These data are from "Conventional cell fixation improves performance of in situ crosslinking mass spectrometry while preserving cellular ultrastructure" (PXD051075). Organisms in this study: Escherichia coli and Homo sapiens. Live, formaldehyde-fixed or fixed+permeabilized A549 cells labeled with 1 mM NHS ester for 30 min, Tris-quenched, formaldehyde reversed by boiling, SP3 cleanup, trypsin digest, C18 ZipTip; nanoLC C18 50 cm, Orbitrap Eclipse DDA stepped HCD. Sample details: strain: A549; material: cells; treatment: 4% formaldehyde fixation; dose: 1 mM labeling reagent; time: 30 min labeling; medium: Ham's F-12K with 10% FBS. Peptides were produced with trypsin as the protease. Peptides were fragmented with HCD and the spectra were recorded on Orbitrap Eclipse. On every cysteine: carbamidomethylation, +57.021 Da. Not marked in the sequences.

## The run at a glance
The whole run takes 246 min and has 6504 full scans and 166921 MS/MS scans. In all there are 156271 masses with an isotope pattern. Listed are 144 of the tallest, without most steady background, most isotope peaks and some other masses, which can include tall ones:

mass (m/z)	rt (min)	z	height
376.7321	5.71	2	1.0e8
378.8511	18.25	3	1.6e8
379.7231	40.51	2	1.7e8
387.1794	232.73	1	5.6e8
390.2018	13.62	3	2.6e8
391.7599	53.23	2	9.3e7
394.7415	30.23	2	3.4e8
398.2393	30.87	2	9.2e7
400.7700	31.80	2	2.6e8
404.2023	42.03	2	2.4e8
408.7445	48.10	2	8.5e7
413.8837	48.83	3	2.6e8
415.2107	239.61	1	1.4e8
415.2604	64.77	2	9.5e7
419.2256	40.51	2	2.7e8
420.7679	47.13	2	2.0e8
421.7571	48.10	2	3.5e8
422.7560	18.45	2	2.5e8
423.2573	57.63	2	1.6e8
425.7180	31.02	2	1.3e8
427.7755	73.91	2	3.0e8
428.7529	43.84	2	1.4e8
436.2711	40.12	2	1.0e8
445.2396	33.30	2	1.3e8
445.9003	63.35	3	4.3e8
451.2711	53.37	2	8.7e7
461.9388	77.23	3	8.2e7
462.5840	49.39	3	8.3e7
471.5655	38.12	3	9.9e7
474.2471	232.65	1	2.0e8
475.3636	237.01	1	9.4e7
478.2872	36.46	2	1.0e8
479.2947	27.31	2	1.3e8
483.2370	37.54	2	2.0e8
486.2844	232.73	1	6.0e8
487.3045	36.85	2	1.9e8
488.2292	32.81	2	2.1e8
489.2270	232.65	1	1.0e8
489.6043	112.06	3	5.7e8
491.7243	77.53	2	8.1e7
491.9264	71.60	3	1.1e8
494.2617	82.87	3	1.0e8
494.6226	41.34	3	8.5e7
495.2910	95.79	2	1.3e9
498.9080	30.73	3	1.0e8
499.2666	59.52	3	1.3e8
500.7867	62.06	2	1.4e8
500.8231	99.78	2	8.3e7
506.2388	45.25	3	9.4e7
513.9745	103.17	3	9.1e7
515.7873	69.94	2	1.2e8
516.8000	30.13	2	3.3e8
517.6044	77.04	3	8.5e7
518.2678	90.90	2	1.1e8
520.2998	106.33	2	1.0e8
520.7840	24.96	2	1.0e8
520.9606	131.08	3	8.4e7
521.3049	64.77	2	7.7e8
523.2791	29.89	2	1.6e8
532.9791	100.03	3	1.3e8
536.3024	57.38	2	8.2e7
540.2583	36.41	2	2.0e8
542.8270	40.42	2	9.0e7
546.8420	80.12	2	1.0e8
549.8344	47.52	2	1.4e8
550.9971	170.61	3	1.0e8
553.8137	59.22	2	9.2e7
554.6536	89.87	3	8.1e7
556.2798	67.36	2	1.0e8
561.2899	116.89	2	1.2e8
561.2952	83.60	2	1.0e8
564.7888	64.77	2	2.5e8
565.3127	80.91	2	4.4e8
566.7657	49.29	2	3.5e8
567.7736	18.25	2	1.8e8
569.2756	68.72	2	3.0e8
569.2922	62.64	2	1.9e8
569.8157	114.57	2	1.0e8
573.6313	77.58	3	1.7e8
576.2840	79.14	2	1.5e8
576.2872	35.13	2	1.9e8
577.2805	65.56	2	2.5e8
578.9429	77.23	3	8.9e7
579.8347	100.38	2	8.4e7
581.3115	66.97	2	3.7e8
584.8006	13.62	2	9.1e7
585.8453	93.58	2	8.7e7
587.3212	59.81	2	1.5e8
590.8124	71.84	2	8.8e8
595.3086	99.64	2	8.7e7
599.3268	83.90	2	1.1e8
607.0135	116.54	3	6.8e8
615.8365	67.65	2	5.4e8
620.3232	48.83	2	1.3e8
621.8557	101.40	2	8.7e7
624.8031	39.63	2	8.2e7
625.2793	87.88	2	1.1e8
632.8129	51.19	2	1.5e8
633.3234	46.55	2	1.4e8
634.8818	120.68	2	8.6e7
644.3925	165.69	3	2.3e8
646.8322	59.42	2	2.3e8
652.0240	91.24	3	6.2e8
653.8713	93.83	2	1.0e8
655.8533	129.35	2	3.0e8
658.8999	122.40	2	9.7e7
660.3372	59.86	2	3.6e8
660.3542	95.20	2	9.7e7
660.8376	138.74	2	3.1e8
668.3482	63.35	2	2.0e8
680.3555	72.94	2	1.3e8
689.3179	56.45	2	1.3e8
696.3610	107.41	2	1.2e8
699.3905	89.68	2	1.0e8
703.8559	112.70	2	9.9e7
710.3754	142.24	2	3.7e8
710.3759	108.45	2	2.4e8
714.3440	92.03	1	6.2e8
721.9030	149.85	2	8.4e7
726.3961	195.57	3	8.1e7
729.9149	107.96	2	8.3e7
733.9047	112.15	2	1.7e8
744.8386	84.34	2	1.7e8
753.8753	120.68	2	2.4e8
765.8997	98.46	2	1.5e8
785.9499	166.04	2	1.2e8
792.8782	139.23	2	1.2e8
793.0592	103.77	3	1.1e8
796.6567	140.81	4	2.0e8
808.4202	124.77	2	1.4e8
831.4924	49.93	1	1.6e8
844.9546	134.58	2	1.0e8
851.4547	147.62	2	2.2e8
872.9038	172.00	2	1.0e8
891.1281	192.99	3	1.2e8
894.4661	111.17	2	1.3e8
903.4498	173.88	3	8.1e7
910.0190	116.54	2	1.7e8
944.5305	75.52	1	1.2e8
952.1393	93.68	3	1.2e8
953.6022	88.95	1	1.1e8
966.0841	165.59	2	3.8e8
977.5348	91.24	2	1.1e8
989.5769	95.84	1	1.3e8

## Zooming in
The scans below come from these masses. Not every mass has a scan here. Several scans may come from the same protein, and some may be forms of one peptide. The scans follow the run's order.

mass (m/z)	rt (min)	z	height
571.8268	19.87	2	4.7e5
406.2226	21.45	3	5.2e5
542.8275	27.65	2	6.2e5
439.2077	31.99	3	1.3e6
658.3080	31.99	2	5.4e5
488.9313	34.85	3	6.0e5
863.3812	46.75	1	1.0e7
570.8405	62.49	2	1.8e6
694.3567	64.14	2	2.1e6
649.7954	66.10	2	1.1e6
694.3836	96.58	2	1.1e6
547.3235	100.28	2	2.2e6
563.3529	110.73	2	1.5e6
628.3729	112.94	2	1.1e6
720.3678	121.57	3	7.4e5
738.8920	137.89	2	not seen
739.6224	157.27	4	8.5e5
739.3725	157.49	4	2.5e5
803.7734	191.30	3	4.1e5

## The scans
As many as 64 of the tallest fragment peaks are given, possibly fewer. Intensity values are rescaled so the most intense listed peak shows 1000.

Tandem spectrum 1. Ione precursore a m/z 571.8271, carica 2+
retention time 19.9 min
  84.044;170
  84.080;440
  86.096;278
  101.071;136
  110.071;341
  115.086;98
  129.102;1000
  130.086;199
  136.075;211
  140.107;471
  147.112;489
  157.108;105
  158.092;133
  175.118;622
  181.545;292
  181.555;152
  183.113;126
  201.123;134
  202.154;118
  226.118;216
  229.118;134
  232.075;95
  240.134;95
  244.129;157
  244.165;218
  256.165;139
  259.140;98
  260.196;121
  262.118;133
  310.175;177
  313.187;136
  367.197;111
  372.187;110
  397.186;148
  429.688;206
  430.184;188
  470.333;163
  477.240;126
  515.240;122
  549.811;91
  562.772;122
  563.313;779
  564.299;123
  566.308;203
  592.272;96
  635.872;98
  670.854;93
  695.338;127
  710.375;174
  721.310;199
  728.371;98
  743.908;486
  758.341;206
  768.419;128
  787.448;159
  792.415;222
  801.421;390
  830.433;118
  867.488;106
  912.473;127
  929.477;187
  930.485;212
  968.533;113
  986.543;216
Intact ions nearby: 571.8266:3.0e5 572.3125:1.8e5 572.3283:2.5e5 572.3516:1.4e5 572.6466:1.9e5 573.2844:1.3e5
Marked peaks:
175.118,y1 +R
787.448,y6
986.543,y8 +AQ
768.419,b6
867.488,b7 +V
968.533,b8 +T
157.108,y1-H2O
158.092,y1-NH3
259.140,y2-NH3
563.313,p-NH3²⁺
84.044,immonium Q-NH3
101.071,immonium Q
Candidate: RAQPK[Propionyl]MVTR
ID confidence: moderate, 75%
Other contenders: none close
From: RNA-binding protein Musashi homolog 2 (MSI2, Q96DH6) (or a close relative), if the peptide is right

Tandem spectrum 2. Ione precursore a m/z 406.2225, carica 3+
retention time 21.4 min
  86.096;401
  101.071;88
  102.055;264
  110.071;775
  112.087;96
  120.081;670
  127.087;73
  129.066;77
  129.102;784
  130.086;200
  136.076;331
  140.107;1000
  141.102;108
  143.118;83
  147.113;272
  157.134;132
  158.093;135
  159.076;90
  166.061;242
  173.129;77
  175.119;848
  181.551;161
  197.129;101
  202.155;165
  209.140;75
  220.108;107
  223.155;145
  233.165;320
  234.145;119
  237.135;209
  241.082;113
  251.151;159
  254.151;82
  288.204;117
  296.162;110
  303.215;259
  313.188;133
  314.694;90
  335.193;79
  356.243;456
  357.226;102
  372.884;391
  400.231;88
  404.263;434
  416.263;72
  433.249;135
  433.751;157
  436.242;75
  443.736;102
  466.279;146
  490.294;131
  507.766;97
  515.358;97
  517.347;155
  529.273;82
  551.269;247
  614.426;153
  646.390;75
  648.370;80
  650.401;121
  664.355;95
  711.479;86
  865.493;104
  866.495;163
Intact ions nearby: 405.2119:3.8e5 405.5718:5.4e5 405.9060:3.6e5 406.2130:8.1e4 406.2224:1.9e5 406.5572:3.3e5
Marked peaks:
175.119,y1 +R
303.215,y2 +K
404.263,y3 +T
517.347,y4 +L
646.390,y5 +E
313.188,b2 +K[Propionyl]Q
158.093,y1-NH3
314.694,y5-H2O²⁺
443.736,y7-H2O²⁺
507.766,y8-H2O²⁺
296.162,b2-NH3
157.134,a1
86.096,immonium L/I
101.071,immonium Q
102.055,immonium E
112.087,immonium R-NH3
Candidate: K[Propionyl]QEEELTKR
ID confidence: moderate, 80%
Other contenders: none close
From: UBX domain-containing protein 4 (UBXN4, Q92575), if the peptide is right

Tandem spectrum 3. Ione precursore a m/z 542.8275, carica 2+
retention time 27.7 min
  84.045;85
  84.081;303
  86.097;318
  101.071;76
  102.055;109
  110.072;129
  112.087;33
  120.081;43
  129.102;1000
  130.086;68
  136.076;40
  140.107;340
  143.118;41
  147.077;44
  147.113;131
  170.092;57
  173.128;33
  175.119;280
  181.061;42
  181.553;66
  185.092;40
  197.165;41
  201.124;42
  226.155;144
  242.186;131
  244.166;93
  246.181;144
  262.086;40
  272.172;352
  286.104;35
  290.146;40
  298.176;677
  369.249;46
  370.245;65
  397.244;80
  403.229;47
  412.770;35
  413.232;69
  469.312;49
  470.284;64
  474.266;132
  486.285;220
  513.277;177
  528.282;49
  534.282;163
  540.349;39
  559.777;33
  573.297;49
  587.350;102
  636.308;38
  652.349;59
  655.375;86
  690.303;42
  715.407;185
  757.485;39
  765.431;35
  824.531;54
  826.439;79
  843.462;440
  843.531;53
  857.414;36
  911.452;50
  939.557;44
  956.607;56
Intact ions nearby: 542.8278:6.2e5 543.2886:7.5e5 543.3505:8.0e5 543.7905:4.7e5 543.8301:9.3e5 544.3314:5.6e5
Marked peaks:
175.119,y1 +R
290.146,y2 +D
403.229,y3 +L
474.266,y4 +A
587.350,y5 +I
715.407,y6 +Q
843.462,y7 +Q
486.285,y8²⁺ +K
242.186,b2 +IK
370.245,b3 +Q
826.439,y7-NH3
413.232,y7-H2O²⁺
84.045,immonium Q-NH3
84.081,immonium K-NH3
86.097,immonium L/I
101.071,immonium Q
112.087,immonium R-NH3
Candidate: IKQQIALDR
ID confidence: very strong, 99%
Other contenders: none close
From: UBX domain-containing protein 4 (UBXN4, Q92575)

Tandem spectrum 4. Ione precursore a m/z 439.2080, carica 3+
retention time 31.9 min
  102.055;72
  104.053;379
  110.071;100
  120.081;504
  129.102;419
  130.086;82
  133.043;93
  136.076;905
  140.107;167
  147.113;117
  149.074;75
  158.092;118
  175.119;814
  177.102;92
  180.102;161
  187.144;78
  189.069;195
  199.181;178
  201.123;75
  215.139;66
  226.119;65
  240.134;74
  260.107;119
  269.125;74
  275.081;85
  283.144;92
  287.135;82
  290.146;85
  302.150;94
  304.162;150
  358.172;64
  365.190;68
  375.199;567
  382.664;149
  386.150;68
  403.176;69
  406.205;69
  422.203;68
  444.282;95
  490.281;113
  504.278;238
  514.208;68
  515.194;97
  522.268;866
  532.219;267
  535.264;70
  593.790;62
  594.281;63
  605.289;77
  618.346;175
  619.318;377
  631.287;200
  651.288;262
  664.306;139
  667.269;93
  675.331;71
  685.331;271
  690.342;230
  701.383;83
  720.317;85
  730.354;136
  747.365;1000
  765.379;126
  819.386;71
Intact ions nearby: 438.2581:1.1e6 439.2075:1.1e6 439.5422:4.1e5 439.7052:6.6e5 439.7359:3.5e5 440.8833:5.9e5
Marked peaks:
175.119,y1 +R
304.162,y2 +E
375.199,y3 +A
522.268,y4 +F
685.331,y5 +Y
275.081,b2 +CN
403.176,b3 +K
532.219,b4 +E
631.287,b5 +V
158.092,y1-NH3
287.135,y2-NH3
358.172,y3-NH3
386.150,b3-NH3
514.208,b4-H2O
515.194,b4-NH3
133.043,a1
102.055,immonium E
120.081,immonium F
136.076,immonium Y
Candidate: CNKEVYFAER
ID confidence: very strong, 99%
Other contenders: none close
From: Cysteine-rich protein 1 (CRIP1, P50238)

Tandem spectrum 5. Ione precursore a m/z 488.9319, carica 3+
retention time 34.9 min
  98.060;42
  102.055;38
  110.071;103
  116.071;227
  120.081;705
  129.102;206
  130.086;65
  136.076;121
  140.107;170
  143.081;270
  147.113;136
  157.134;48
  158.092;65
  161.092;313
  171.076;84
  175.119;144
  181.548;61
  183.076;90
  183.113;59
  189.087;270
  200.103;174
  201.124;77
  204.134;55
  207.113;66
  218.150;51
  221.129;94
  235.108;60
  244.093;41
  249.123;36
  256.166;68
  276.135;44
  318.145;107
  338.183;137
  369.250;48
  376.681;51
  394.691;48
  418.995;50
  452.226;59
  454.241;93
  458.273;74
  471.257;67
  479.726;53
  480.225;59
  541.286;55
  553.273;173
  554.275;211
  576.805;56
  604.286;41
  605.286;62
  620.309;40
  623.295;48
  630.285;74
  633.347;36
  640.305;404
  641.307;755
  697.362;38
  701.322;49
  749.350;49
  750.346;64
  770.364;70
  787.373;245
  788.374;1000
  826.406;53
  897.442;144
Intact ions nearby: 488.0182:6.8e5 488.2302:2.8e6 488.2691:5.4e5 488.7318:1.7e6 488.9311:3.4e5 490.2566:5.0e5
Marked peaks:
147.113,y1 +K
218.150,y2 +A
697.362,y7
826.406,y8 +E
897.442,y9 +A
541.286,y10²⁺ +K[Propionyl]
576.805,y11²⁺ +A
633.347,y12²⁺ +L
200.103,b2 +AQ
129.102,y1-H2O
130.086,y1-NH3
201.124,y2-NH3
183.076,b2-NH3
102.055,immonium E
110.071,immonium H
Candidate: AQLAK[Propionyl]AEDGHAVAK
ID confidence: weak, 40%
Other contenders: none close
From: Lamin-B2 (LMNB2, Q03252), if the peptide is right

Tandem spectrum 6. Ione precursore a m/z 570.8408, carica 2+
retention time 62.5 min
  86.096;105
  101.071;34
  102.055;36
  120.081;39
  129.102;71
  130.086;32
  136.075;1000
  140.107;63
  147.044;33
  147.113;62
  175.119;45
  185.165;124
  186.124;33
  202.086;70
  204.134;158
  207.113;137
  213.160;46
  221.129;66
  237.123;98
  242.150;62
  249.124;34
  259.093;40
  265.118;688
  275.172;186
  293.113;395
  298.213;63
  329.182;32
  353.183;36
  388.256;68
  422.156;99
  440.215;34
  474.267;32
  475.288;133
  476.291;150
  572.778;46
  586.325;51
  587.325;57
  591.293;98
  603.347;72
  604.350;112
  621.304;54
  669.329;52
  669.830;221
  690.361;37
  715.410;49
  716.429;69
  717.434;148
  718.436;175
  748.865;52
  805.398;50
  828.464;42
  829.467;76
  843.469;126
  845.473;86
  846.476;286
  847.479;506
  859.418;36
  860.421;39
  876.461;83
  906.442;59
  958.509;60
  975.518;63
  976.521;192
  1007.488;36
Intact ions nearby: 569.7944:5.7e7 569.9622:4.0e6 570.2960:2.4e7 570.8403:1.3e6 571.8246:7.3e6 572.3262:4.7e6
Marked peaks:
175.119,y1 +R
474.267,y4 +ALD
715.410,y6 +QI
843.469,y7 +Q
298.213,b2 +IK[Propionyl]
86.096,immonium L/I
101.071,immonium Q
Candidate: IK[Propionyl]QQIALDR
ID confidence: very weak, 35%
Other contenders: none close
From: UBX domain-containing protein 4 (UBXN4, Q92575), if the peptide is right

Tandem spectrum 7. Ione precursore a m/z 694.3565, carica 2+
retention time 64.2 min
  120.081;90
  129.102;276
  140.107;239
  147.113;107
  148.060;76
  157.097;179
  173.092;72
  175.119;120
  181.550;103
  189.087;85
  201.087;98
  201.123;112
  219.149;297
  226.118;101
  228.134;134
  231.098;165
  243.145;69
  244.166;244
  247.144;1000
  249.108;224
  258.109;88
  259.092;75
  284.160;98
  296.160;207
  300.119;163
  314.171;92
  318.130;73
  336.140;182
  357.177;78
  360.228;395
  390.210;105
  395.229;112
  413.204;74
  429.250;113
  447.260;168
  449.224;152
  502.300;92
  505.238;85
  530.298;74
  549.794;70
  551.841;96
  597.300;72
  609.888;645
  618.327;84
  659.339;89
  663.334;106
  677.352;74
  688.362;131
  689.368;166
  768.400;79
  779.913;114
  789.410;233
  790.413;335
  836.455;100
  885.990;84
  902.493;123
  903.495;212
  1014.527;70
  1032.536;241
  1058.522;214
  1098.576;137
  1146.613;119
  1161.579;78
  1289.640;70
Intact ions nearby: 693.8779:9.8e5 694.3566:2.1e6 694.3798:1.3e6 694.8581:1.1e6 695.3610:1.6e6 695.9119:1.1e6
Marked peaks:
147.113,y1 +K
502.300,y4 +QNL
688.362,y6 +AD
789.410,y7 +T
902.493,y8 +L
157.097,b2 +VG
228.134,b3 +A
357.177,b4 +E
129.102,a2
Candidate: VGAEELTADQNLK
ID confidence: strong, 90%
Other contenders: none close
From: Ribosomal RNA processing protein 1 homolog A (RRP1, P56182)

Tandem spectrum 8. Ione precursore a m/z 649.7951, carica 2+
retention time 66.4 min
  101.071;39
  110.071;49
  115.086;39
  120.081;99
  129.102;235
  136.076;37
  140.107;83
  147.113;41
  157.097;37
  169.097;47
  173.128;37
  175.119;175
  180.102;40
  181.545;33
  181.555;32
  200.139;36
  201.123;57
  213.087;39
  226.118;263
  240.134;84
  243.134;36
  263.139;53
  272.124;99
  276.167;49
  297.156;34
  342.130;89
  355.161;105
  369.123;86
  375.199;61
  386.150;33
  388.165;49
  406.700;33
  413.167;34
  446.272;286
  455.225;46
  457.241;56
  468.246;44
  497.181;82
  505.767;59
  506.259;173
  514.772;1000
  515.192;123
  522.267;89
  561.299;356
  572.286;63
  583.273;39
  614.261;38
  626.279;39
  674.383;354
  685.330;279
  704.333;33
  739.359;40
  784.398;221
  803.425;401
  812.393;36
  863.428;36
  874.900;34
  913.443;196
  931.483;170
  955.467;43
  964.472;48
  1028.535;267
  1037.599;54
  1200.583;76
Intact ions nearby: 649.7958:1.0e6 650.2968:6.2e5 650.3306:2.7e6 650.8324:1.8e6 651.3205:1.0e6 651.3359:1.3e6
Relative to scan 4, this peptide measures about 17.03 Da lighter. Recurring here: scan 4's y1, y3, y4 and y5. Moved by the same mass: scan 4's b3 to 386.150, b4 to 515.192, b5 to 614.261.
Marked peaks:
175.119,y1 +R
375.199,y3 +AE
522.267,y4 +F
685.330,y5 +Y
784.398,y6 +V
913.443,y7 +E
386.150,b3 +CN[Ammonia-loss]K
515.192,b4 +E
614.261,b5 +V
369.123,b3-NH3
497.181,b4-H2O
355.161,internal N[Ammonia-loss]KE
120.081,immonium F
136.076,immonium Y
Candidate: CN[Ammonia-loss]KEVYFAER
ID confidence: moderate, 75%
Other contenders: none close
From: Cysteine-rich protein 1 (CRIP1, P50238), if the peptide is right

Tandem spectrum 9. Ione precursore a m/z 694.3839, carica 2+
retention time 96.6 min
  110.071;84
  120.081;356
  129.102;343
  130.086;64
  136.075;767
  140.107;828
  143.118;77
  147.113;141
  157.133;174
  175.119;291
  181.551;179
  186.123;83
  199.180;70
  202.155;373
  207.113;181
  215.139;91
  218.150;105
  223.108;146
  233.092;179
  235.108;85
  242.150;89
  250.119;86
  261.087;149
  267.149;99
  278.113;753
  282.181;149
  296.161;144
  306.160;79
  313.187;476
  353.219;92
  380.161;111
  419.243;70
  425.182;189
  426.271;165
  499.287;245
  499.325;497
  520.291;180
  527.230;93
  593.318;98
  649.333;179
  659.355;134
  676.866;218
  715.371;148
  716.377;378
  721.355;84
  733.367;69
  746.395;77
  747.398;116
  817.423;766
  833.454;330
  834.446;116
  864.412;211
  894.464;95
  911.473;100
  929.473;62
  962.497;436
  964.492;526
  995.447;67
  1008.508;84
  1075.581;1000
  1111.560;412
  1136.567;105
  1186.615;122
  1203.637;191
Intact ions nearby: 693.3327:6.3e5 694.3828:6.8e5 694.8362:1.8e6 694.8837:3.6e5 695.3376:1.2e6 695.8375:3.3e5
Marked peaks:
175.119,y1 +R
306.160,y2 +M
419.243,y3 +L
520.291,y4 +T
649.333,y5 +E
833.454,y6 +K[Propionyl]
962.497,y7 +E
1075.581,y8 +L
1203.637,y9 +Q
313.187,b2 +K[Propionyl]Q
426.271,b3 +L
1186.615,y9-NH3
593.318,y9-H2O²⁺
296.161,b2-NH3
157.133,a1
Candidate: K[Propionyl]QLEK[Propionyl]ETLMR
ID confidence: strong, 90%
Other contenders: none close
From: Lamin-B2 (LMNB2, Q03252)

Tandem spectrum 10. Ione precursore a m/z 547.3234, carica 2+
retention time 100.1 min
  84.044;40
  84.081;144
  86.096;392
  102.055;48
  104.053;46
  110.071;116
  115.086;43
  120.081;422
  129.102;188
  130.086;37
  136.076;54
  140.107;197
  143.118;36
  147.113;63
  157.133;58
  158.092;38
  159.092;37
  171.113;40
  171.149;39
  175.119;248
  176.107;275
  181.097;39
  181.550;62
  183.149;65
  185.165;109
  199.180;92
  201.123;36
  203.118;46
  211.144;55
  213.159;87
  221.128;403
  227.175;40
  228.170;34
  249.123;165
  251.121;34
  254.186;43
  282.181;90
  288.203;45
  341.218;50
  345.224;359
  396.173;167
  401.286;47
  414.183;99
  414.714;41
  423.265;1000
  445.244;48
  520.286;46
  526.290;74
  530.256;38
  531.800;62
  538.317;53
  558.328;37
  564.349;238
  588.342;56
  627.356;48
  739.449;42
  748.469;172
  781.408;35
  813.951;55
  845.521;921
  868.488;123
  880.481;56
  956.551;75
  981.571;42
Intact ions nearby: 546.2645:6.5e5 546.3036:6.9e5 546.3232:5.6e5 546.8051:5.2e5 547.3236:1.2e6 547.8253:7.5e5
Marked peaks:
175.119,y1 +R
288.203,y2 +L
401.286,y3 +I
564.349,y4 +Y
748.469,y5 +K[Propionyl]
845.521,y6 +P
423.265,y6²⁺
249.123,b2 +FT
158.092,y1-NH3
221.128,a2
538.317,p-H2O²⁺
199.180,internal IL-CO
227.175,internal IL
254.186,internal PK[Propionyl]-CO
282.181,internal PK[Propionyl]
445.244,internal PK[Propionyl]Y
558.328,internal PK[Propionyl]YI
86.096,immonium L/I
120.081,immonium F
136.076,immonium Y
Candidate: FTPK[Propionyl]YILR
ID confidence: strong, 90%
Other contenders: none close
From: Lamin-B2 (LMNB2, Q03252)

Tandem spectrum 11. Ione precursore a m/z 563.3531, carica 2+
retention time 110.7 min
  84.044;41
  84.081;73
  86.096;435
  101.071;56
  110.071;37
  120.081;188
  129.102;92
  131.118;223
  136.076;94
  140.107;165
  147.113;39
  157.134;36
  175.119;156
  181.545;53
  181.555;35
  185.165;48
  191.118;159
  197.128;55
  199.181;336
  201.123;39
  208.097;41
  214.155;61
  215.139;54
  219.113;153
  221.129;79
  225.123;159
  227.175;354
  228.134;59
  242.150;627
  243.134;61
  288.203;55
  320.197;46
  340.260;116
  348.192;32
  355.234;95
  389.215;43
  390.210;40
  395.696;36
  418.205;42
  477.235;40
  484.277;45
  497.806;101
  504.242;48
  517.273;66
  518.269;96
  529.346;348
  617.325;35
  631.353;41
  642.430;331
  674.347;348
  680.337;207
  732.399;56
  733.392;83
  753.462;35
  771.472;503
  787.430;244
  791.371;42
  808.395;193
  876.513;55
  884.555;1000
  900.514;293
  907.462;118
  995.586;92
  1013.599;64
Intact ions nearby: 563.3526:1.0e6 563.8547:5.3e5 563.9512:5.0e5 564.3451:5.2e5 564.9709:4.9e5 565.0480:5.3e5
Marked peaks:
175.119,y1 +R
288.203,y2 +L
529.346,y4 +GK[Propionyl]
642.430,y5 +I
771.472,y6 +E
884.555,y7 +I
242.150,b2 +LQ
355.234,b3 +I
484.277,b4 +E
753.462,y6-H2O
995.586,y8-NH3
497.806,y8-H2O²⁺
225.123,b2-NH3
214.155,a2
215.139,internal IE-CO
243.134,internal IE
84.044,immonium E-H2O
86.096,immonium L/I
101.071,immonium Q
Candidate: LQIEIGK[Propionyl]LR
ID confidence: strong, 90%
Other contenders: none close
From: Lamin-B2 (LMNB2, Q03252)

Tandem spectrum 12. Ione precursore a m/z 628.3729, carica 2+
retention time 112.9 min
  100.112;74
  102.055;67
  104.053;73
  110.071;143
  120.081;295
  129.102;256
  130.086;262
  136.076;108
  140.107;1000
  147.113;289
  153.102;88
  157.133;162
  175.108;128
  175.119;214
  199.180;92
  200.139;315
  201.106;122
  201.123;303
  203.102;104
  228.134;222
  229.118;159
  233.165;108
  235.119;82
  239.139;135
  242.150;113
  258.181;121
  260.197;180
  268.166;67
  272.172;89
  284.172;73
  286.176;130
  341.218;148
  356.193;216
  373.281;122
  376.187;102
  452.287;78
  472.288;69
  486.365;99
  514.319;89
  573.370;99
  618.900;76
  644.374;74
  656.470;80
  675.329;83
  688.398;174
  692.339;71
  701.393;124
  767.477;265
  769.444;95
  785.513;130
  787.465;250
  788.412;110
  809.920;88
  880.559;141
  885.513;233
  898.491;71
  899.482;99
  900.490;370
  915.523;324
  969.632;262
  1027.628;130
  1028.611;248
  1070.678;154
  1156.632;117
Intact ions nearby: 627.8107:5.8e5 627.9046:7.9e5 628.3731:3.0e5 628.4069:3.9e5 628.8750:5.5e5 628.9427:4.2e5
Marked peaks:
175.119,y1 +R
573.370,y4 +LTK[Propionyl]
688.398,y5 +D
787.465,y6 +V
915.523,y7 +Q
1028.611,y8 +L
228.134,b2 +NL
341.218,b3 +L
898.491,y7-NH3
200.139,a2
Candidate: NLLQVDLTK[Propionyl]R
ID confidence: strong, 90%
Other contenders: none close
From: cAMP-dependent protein kinase catalytic subunit beta (PRKACB, P22694) (or a close relative)

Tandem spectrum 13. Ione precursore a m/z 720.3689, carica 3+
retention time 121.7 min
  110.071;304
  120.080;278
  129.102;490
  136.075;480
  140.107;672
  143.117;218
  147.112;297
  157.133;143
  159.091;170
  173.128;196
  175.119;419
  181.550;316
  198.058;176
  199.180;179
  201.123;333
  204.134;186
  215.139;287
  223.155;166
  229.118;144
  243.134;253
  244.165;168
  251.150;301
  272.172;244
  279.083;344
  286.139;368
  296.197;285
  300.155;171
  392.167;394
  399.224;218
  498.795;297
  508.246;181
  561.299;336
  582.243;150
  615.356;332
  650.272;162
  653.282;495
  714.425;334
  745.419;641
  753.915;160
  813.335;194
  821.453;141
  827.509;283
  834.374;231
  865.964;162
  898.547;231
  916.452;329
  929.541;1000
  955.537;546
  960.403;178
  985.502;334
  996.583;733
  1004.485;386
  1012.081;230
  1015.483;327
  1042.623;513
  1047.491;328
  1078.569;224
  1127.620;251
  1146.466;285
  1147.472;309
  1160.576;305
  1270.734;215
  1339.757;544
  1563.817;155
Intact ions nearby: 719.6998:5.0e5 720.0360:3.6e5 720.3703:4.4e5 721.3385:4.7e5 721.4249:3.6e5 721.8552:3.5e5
Marked peaks:
147.112,y1 +K
985.502,y9
753.915,y14²⁺
582.243,b5
653.282,b6 +A
129.102,y1-H2O
110.071,immonium H
136.075,immonium Y
Candidate: HCGNIAPPTIISSGSMLYIK
ID confidence: weak, 60%
Other contenders: none close
From: Neuropilin-2 (NRP2, O60462), if the peptide is right
Apparently also in the isolation window: M[Oxidation]MLMSTATAFYR/2 at m/z 719.83, with y1 175.119, b2 279.083, b3 392.167, y8 916.452, y9 1047.491, y10 1160.576

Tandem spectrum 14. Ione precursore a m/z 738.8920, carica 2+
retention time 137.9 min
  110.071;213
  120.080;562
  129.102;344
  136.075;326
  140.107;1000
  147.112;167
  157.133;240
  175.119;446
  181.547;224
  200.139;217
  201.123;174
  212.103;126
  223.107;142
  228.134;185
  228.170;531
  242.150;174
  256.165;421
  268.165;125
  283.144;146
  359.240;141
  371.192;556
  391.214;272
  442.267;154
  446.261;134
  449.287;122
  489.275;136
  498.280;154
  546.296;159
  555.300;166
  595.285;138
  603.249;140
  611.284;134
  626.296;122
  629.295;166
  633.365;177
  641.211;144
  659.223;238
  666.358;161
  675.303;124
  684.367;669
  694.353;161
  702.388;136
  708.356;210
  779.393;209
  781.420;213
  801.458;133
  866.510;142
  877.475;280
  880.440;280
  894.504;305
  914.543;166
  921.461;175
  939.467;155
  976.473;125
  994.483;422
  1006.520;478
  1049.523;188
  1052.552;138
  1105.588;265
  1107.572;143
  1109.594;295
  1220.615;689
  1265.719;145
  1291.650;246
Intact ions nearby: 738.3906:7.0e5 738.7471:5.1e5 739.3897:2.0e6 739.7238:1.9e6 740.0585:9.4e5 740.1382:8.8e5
Marked peaks:
175.119,y1 +R
359.240,y3 +AL
877.475,y7
1006.520,y8 +E
1105.588,y9 +V
1220.615,y10 +D
1291.650,y11 +A
256.165,b2 +K[Propionyl]A
371.192,b3 +D
157.133,a1
228.170,a2
120.080,immonium F
Candidate: K[Propionyl]ADVEEEFLALR selected as M+1
ID confidence: moderate, 75%
Other contenders: none close
From: Proliferation marker protein Ki-67 (MKI67, P46013), if the peptide is right

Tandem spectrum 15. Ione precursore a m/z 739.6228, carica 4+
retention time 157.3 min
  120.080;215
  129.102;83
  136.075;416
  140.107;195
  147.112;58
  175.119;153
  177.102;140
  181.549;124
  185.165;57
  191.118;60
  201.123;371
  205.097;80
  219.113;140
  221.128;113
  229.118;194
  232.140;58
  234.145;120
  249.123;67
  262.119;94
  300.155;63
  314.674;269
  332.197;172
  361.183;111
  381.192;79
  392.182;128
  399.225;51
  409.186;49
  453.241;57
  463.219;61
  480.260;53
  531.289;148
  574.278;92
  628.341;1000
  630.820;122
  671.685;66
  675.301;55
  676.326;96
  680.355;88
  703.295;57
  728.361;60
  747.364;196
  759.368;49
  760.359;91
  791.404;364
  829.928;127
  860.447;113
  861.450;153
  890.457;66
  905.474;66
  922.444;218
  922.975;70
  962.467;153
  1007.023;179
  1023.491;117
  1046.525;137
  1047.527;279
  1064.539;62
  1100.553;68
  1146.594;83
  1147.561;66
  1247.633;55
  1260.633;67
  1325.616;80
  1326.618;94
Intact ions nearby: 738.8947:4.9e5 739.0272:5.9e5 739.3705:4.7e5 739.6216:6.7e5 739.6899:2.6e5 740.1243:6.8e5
Marked peaks:
147.112,y1 +K
234.145,y2 +S
728.361,y6
962.467,y8 +PH
574.278,y10²⁺ +GQ
1260.633,y11 +L
630.820,y11²⁺
680.355,y12²⁺ +V
829.928,y14²⁺ +DK[Propionyl]
922.975,y16²⁺ +SV
1007.023,y18²⁺ +PA
671.685,y18³⁺
1064.539,y19²⁺ +D
205.097,b2 +GF
262.119,b3 +G
409.186,b4 +F
129.102,y1-H2O
177.102,a2
381.192,a4
399.225,internal VDK[Propionyl]
120.080,immonium F
Candidate: GFGFVTFADPASVDK[Propionyl]VLGQPHHELDSK selected as M+1
ID confidence: strong, 90%
Other contenders: none close
From: RNA-binding protein Musashi homolog 2 (MSI2, Q96DH6)

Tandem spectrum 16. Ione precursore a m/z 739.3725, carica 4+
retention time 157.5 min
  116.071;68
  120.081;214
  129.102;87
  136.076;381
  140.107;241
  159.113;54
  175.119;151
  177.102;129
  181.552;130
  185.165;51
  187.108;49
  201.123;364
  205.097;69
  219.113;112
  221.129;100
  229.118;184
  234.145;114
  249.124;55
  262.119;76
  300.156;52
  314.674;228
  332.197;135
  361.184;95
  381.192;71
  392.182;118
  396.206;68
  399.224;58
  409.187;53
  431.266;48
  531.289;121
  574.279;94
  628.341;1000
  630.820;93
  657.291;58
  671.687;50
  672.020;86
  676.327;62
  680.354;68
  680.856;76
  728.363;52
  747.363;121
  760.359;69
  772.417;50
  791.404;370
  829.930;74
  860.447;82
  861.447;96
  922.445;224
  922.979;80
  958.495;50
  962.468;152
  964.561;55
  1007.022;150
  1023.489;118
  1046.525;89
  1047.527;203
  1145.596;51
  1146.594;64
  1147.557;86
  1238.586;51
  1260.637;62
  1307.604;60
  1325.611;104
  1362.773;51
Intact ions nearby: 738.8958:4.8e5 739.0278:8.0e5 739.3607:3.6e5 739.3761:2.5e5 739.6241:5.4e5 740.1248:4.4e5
Marked peaks:
234.145,y2 +SK
728.363,y6
962.468,y8 +PH
1147.557,y10 +GQ
574.279,y10²⁺
1260.637,y11 +L
630.820,y11²⁺
680.354,y12²⁺ +V
772.417,y13²⁺ +K[Propionyl]
829.930,y14²⁺ +D
922.979,y16²⁺ +SV
958.495,y17²⁺ +A
1007.022,y18²⁺ +P
671.687,y18³⁺
205.097,b2 +GF
262.119,b3 +G
409.187,b4 +F
129.102,y1-H2O
177.102,a2
381.192,a4
399.224,internal VDK[Propionyl]
120.081,immonium F
672.020,y18³⁺ iso1
680.856,y12²⁺ iso1
Candidate: GFGFVTFADPASVDK[Propionyl]VLGQPHHELDSK
ID confidence: strong, 90%
Other contenders: none close
From: RNA-binding protein Musashi homolog 2 (MSI2, Q96DH6)

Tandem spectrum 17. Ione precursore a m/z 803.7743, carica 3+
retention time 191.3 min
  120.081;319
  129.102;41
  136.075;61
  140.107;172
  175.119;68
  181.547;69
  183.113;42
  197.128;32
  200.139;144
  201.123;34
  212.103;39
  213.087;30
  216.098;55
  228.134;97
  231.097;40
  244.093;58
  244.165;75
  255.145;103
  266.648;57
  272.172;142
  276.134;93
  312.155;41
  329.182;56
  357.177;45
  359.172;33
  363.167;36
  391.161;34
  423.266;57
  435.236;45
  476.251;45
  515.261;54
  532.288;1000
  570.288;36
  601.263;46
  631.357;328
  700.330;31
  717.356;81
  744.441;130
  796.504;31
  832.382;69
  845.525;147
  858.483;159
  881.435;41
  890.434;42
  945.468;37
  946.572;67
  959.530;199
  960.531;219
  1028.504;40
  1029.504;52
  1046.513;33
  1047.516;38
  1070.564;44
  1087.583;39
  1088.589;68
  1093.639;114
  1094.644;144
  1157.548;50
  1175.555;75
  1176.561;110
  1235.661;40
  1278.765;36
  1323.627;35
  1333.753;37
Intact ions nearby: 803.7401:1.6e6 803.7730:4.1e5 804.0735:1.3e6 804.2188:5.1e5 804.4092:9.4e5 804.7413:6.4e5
Marked peaks:
175.119,y1 +R
845.525,y6
423.266,y6²⁺
946.572,y7 +T
1093.639,y8 +F
228.134,b2 +QV
200.139,a2
120.081,immonium F
136.075,immonium Y
1094.644,y8 iso1
Candidate: QVLEGEEIAYK[Propionyl]FTPK[Propionyl]YILR
ID confidence: very weak, 30%
Other contenders: none close
From: Lamin-B2 (LMNB2, Q03252), if the peptide is right

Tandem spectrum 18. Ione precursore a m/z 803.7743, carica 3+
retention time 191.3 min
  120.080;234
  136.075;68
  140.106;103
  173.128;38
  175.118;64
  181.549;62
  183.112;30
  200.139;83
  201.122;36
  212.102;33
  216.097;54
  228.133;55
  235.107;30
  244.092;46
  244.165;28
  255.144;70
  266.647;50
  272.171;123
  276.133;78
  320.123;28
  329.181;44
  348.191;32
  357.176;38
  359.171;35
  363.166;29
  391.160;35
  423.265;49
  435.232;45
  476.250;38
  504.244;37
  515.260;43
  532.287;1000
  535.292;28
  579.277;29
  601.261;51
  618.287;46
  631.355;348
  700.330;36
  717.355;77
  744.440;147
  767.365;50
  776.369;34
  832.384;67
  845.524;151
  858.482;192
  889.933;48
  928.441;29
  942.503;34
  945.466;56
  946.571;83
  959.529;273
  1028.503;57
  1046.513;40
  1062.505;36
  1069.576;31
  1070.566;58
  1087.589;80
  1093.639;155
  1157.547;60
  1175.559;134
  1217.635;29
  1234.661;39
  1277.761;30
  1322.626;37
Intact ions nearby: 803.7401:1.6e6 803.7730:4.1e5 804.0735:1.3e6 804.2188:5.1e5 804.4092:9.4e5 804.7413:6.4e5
Marked peaks:
175.118,y1 +R
845.524,y6
423.265,y6²⁺
946.571,y7 +T
1093.639,y8 +F
1277.761,y9 +K[Propionyl]
228.133,b2 +QV
200.139,a2
120.080,immonium F
136.075,immonium Y
Candidate: QVLEGEEIAYK[Propionyl]FTPK[Propionyl]YILR
ID confidence: weak, 40%
Other contenders: none close
From: Lamin-B2 (LMNB2, Q03252), if the peptide is right

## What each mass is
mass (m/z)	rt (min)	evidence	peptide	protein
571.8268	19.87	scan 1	RAQPK[Propionyl]MVTR (uncertain)	MSI2 (or a close relative), if the peptide is right
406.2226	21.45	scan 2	K[Propionyl]QEEELTKR (uncertain)	UBXN4, if the peptide is right
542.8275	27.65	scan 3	IKQQIALDR	UBXN4
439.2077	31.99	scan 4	CNKEVYFAER	CRIP1
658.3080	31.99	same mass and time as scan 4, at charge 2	CNKEVYFAER	CRIP1
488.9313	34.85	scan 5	AQLAK[Propionyl]AEDGHAVAK (only a guess)	LMNB2, if the peptide is right
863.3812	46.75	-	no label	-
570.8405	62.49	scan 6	IK[Propionyl]QQIALDR (only a guess)	UBXN4, if the peptide is right
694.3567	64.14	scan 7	VGAEELTADQNLK	RRP1
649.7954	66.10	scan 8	CN[Ammonia-loss]KEVYFAER (uncertain)	CRIP1, if the peptide is right
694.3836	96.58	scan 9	K[Propionyl]QLEK[Propionyl]ETLMR	LMNB2
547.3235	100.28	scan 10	FTPK[Propionyl]YILR	LMNB2
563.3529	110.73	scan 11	LQIEIGK[Propionyl]LR	LMNB2
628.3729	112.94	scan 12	NLLQVDLTK[Propionyl]R	PRKACB (or a close relative)
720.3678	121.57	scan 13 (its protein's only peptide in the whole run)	HCGNIAPPTIISSGSMLYIK (uncertain)	NRP2, if the peptide is right (rests on one peptide)
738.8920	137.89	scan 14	K[Propionyl]ADVEEEFLALR selected as M+1 (uncertain)	MKI67, if the peptide is right
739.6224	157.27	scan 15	GFGFVTFADPASVDK[Propionyl]VLGQPHHELDSK selected as M+1	MSI2
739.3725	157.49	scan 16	GFGFVTFADPASVDK[Propionyl]VLGQPHHELDSK	MSI2
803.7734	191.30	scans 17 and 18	QVLEGEEIAYK[Propionyl]FTPK[Propionyl]YILR (only a guess)	LMNB2, if the peptide is right

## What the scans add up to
- Scans 9, 10 and 11: 3 peptides of Lamin-B2 (LMNB2, Q03252). These scans cover residues 117-125, 196-205 and 517-524 of its 620 residues. Scans 5, 17 and 18 may belong here too.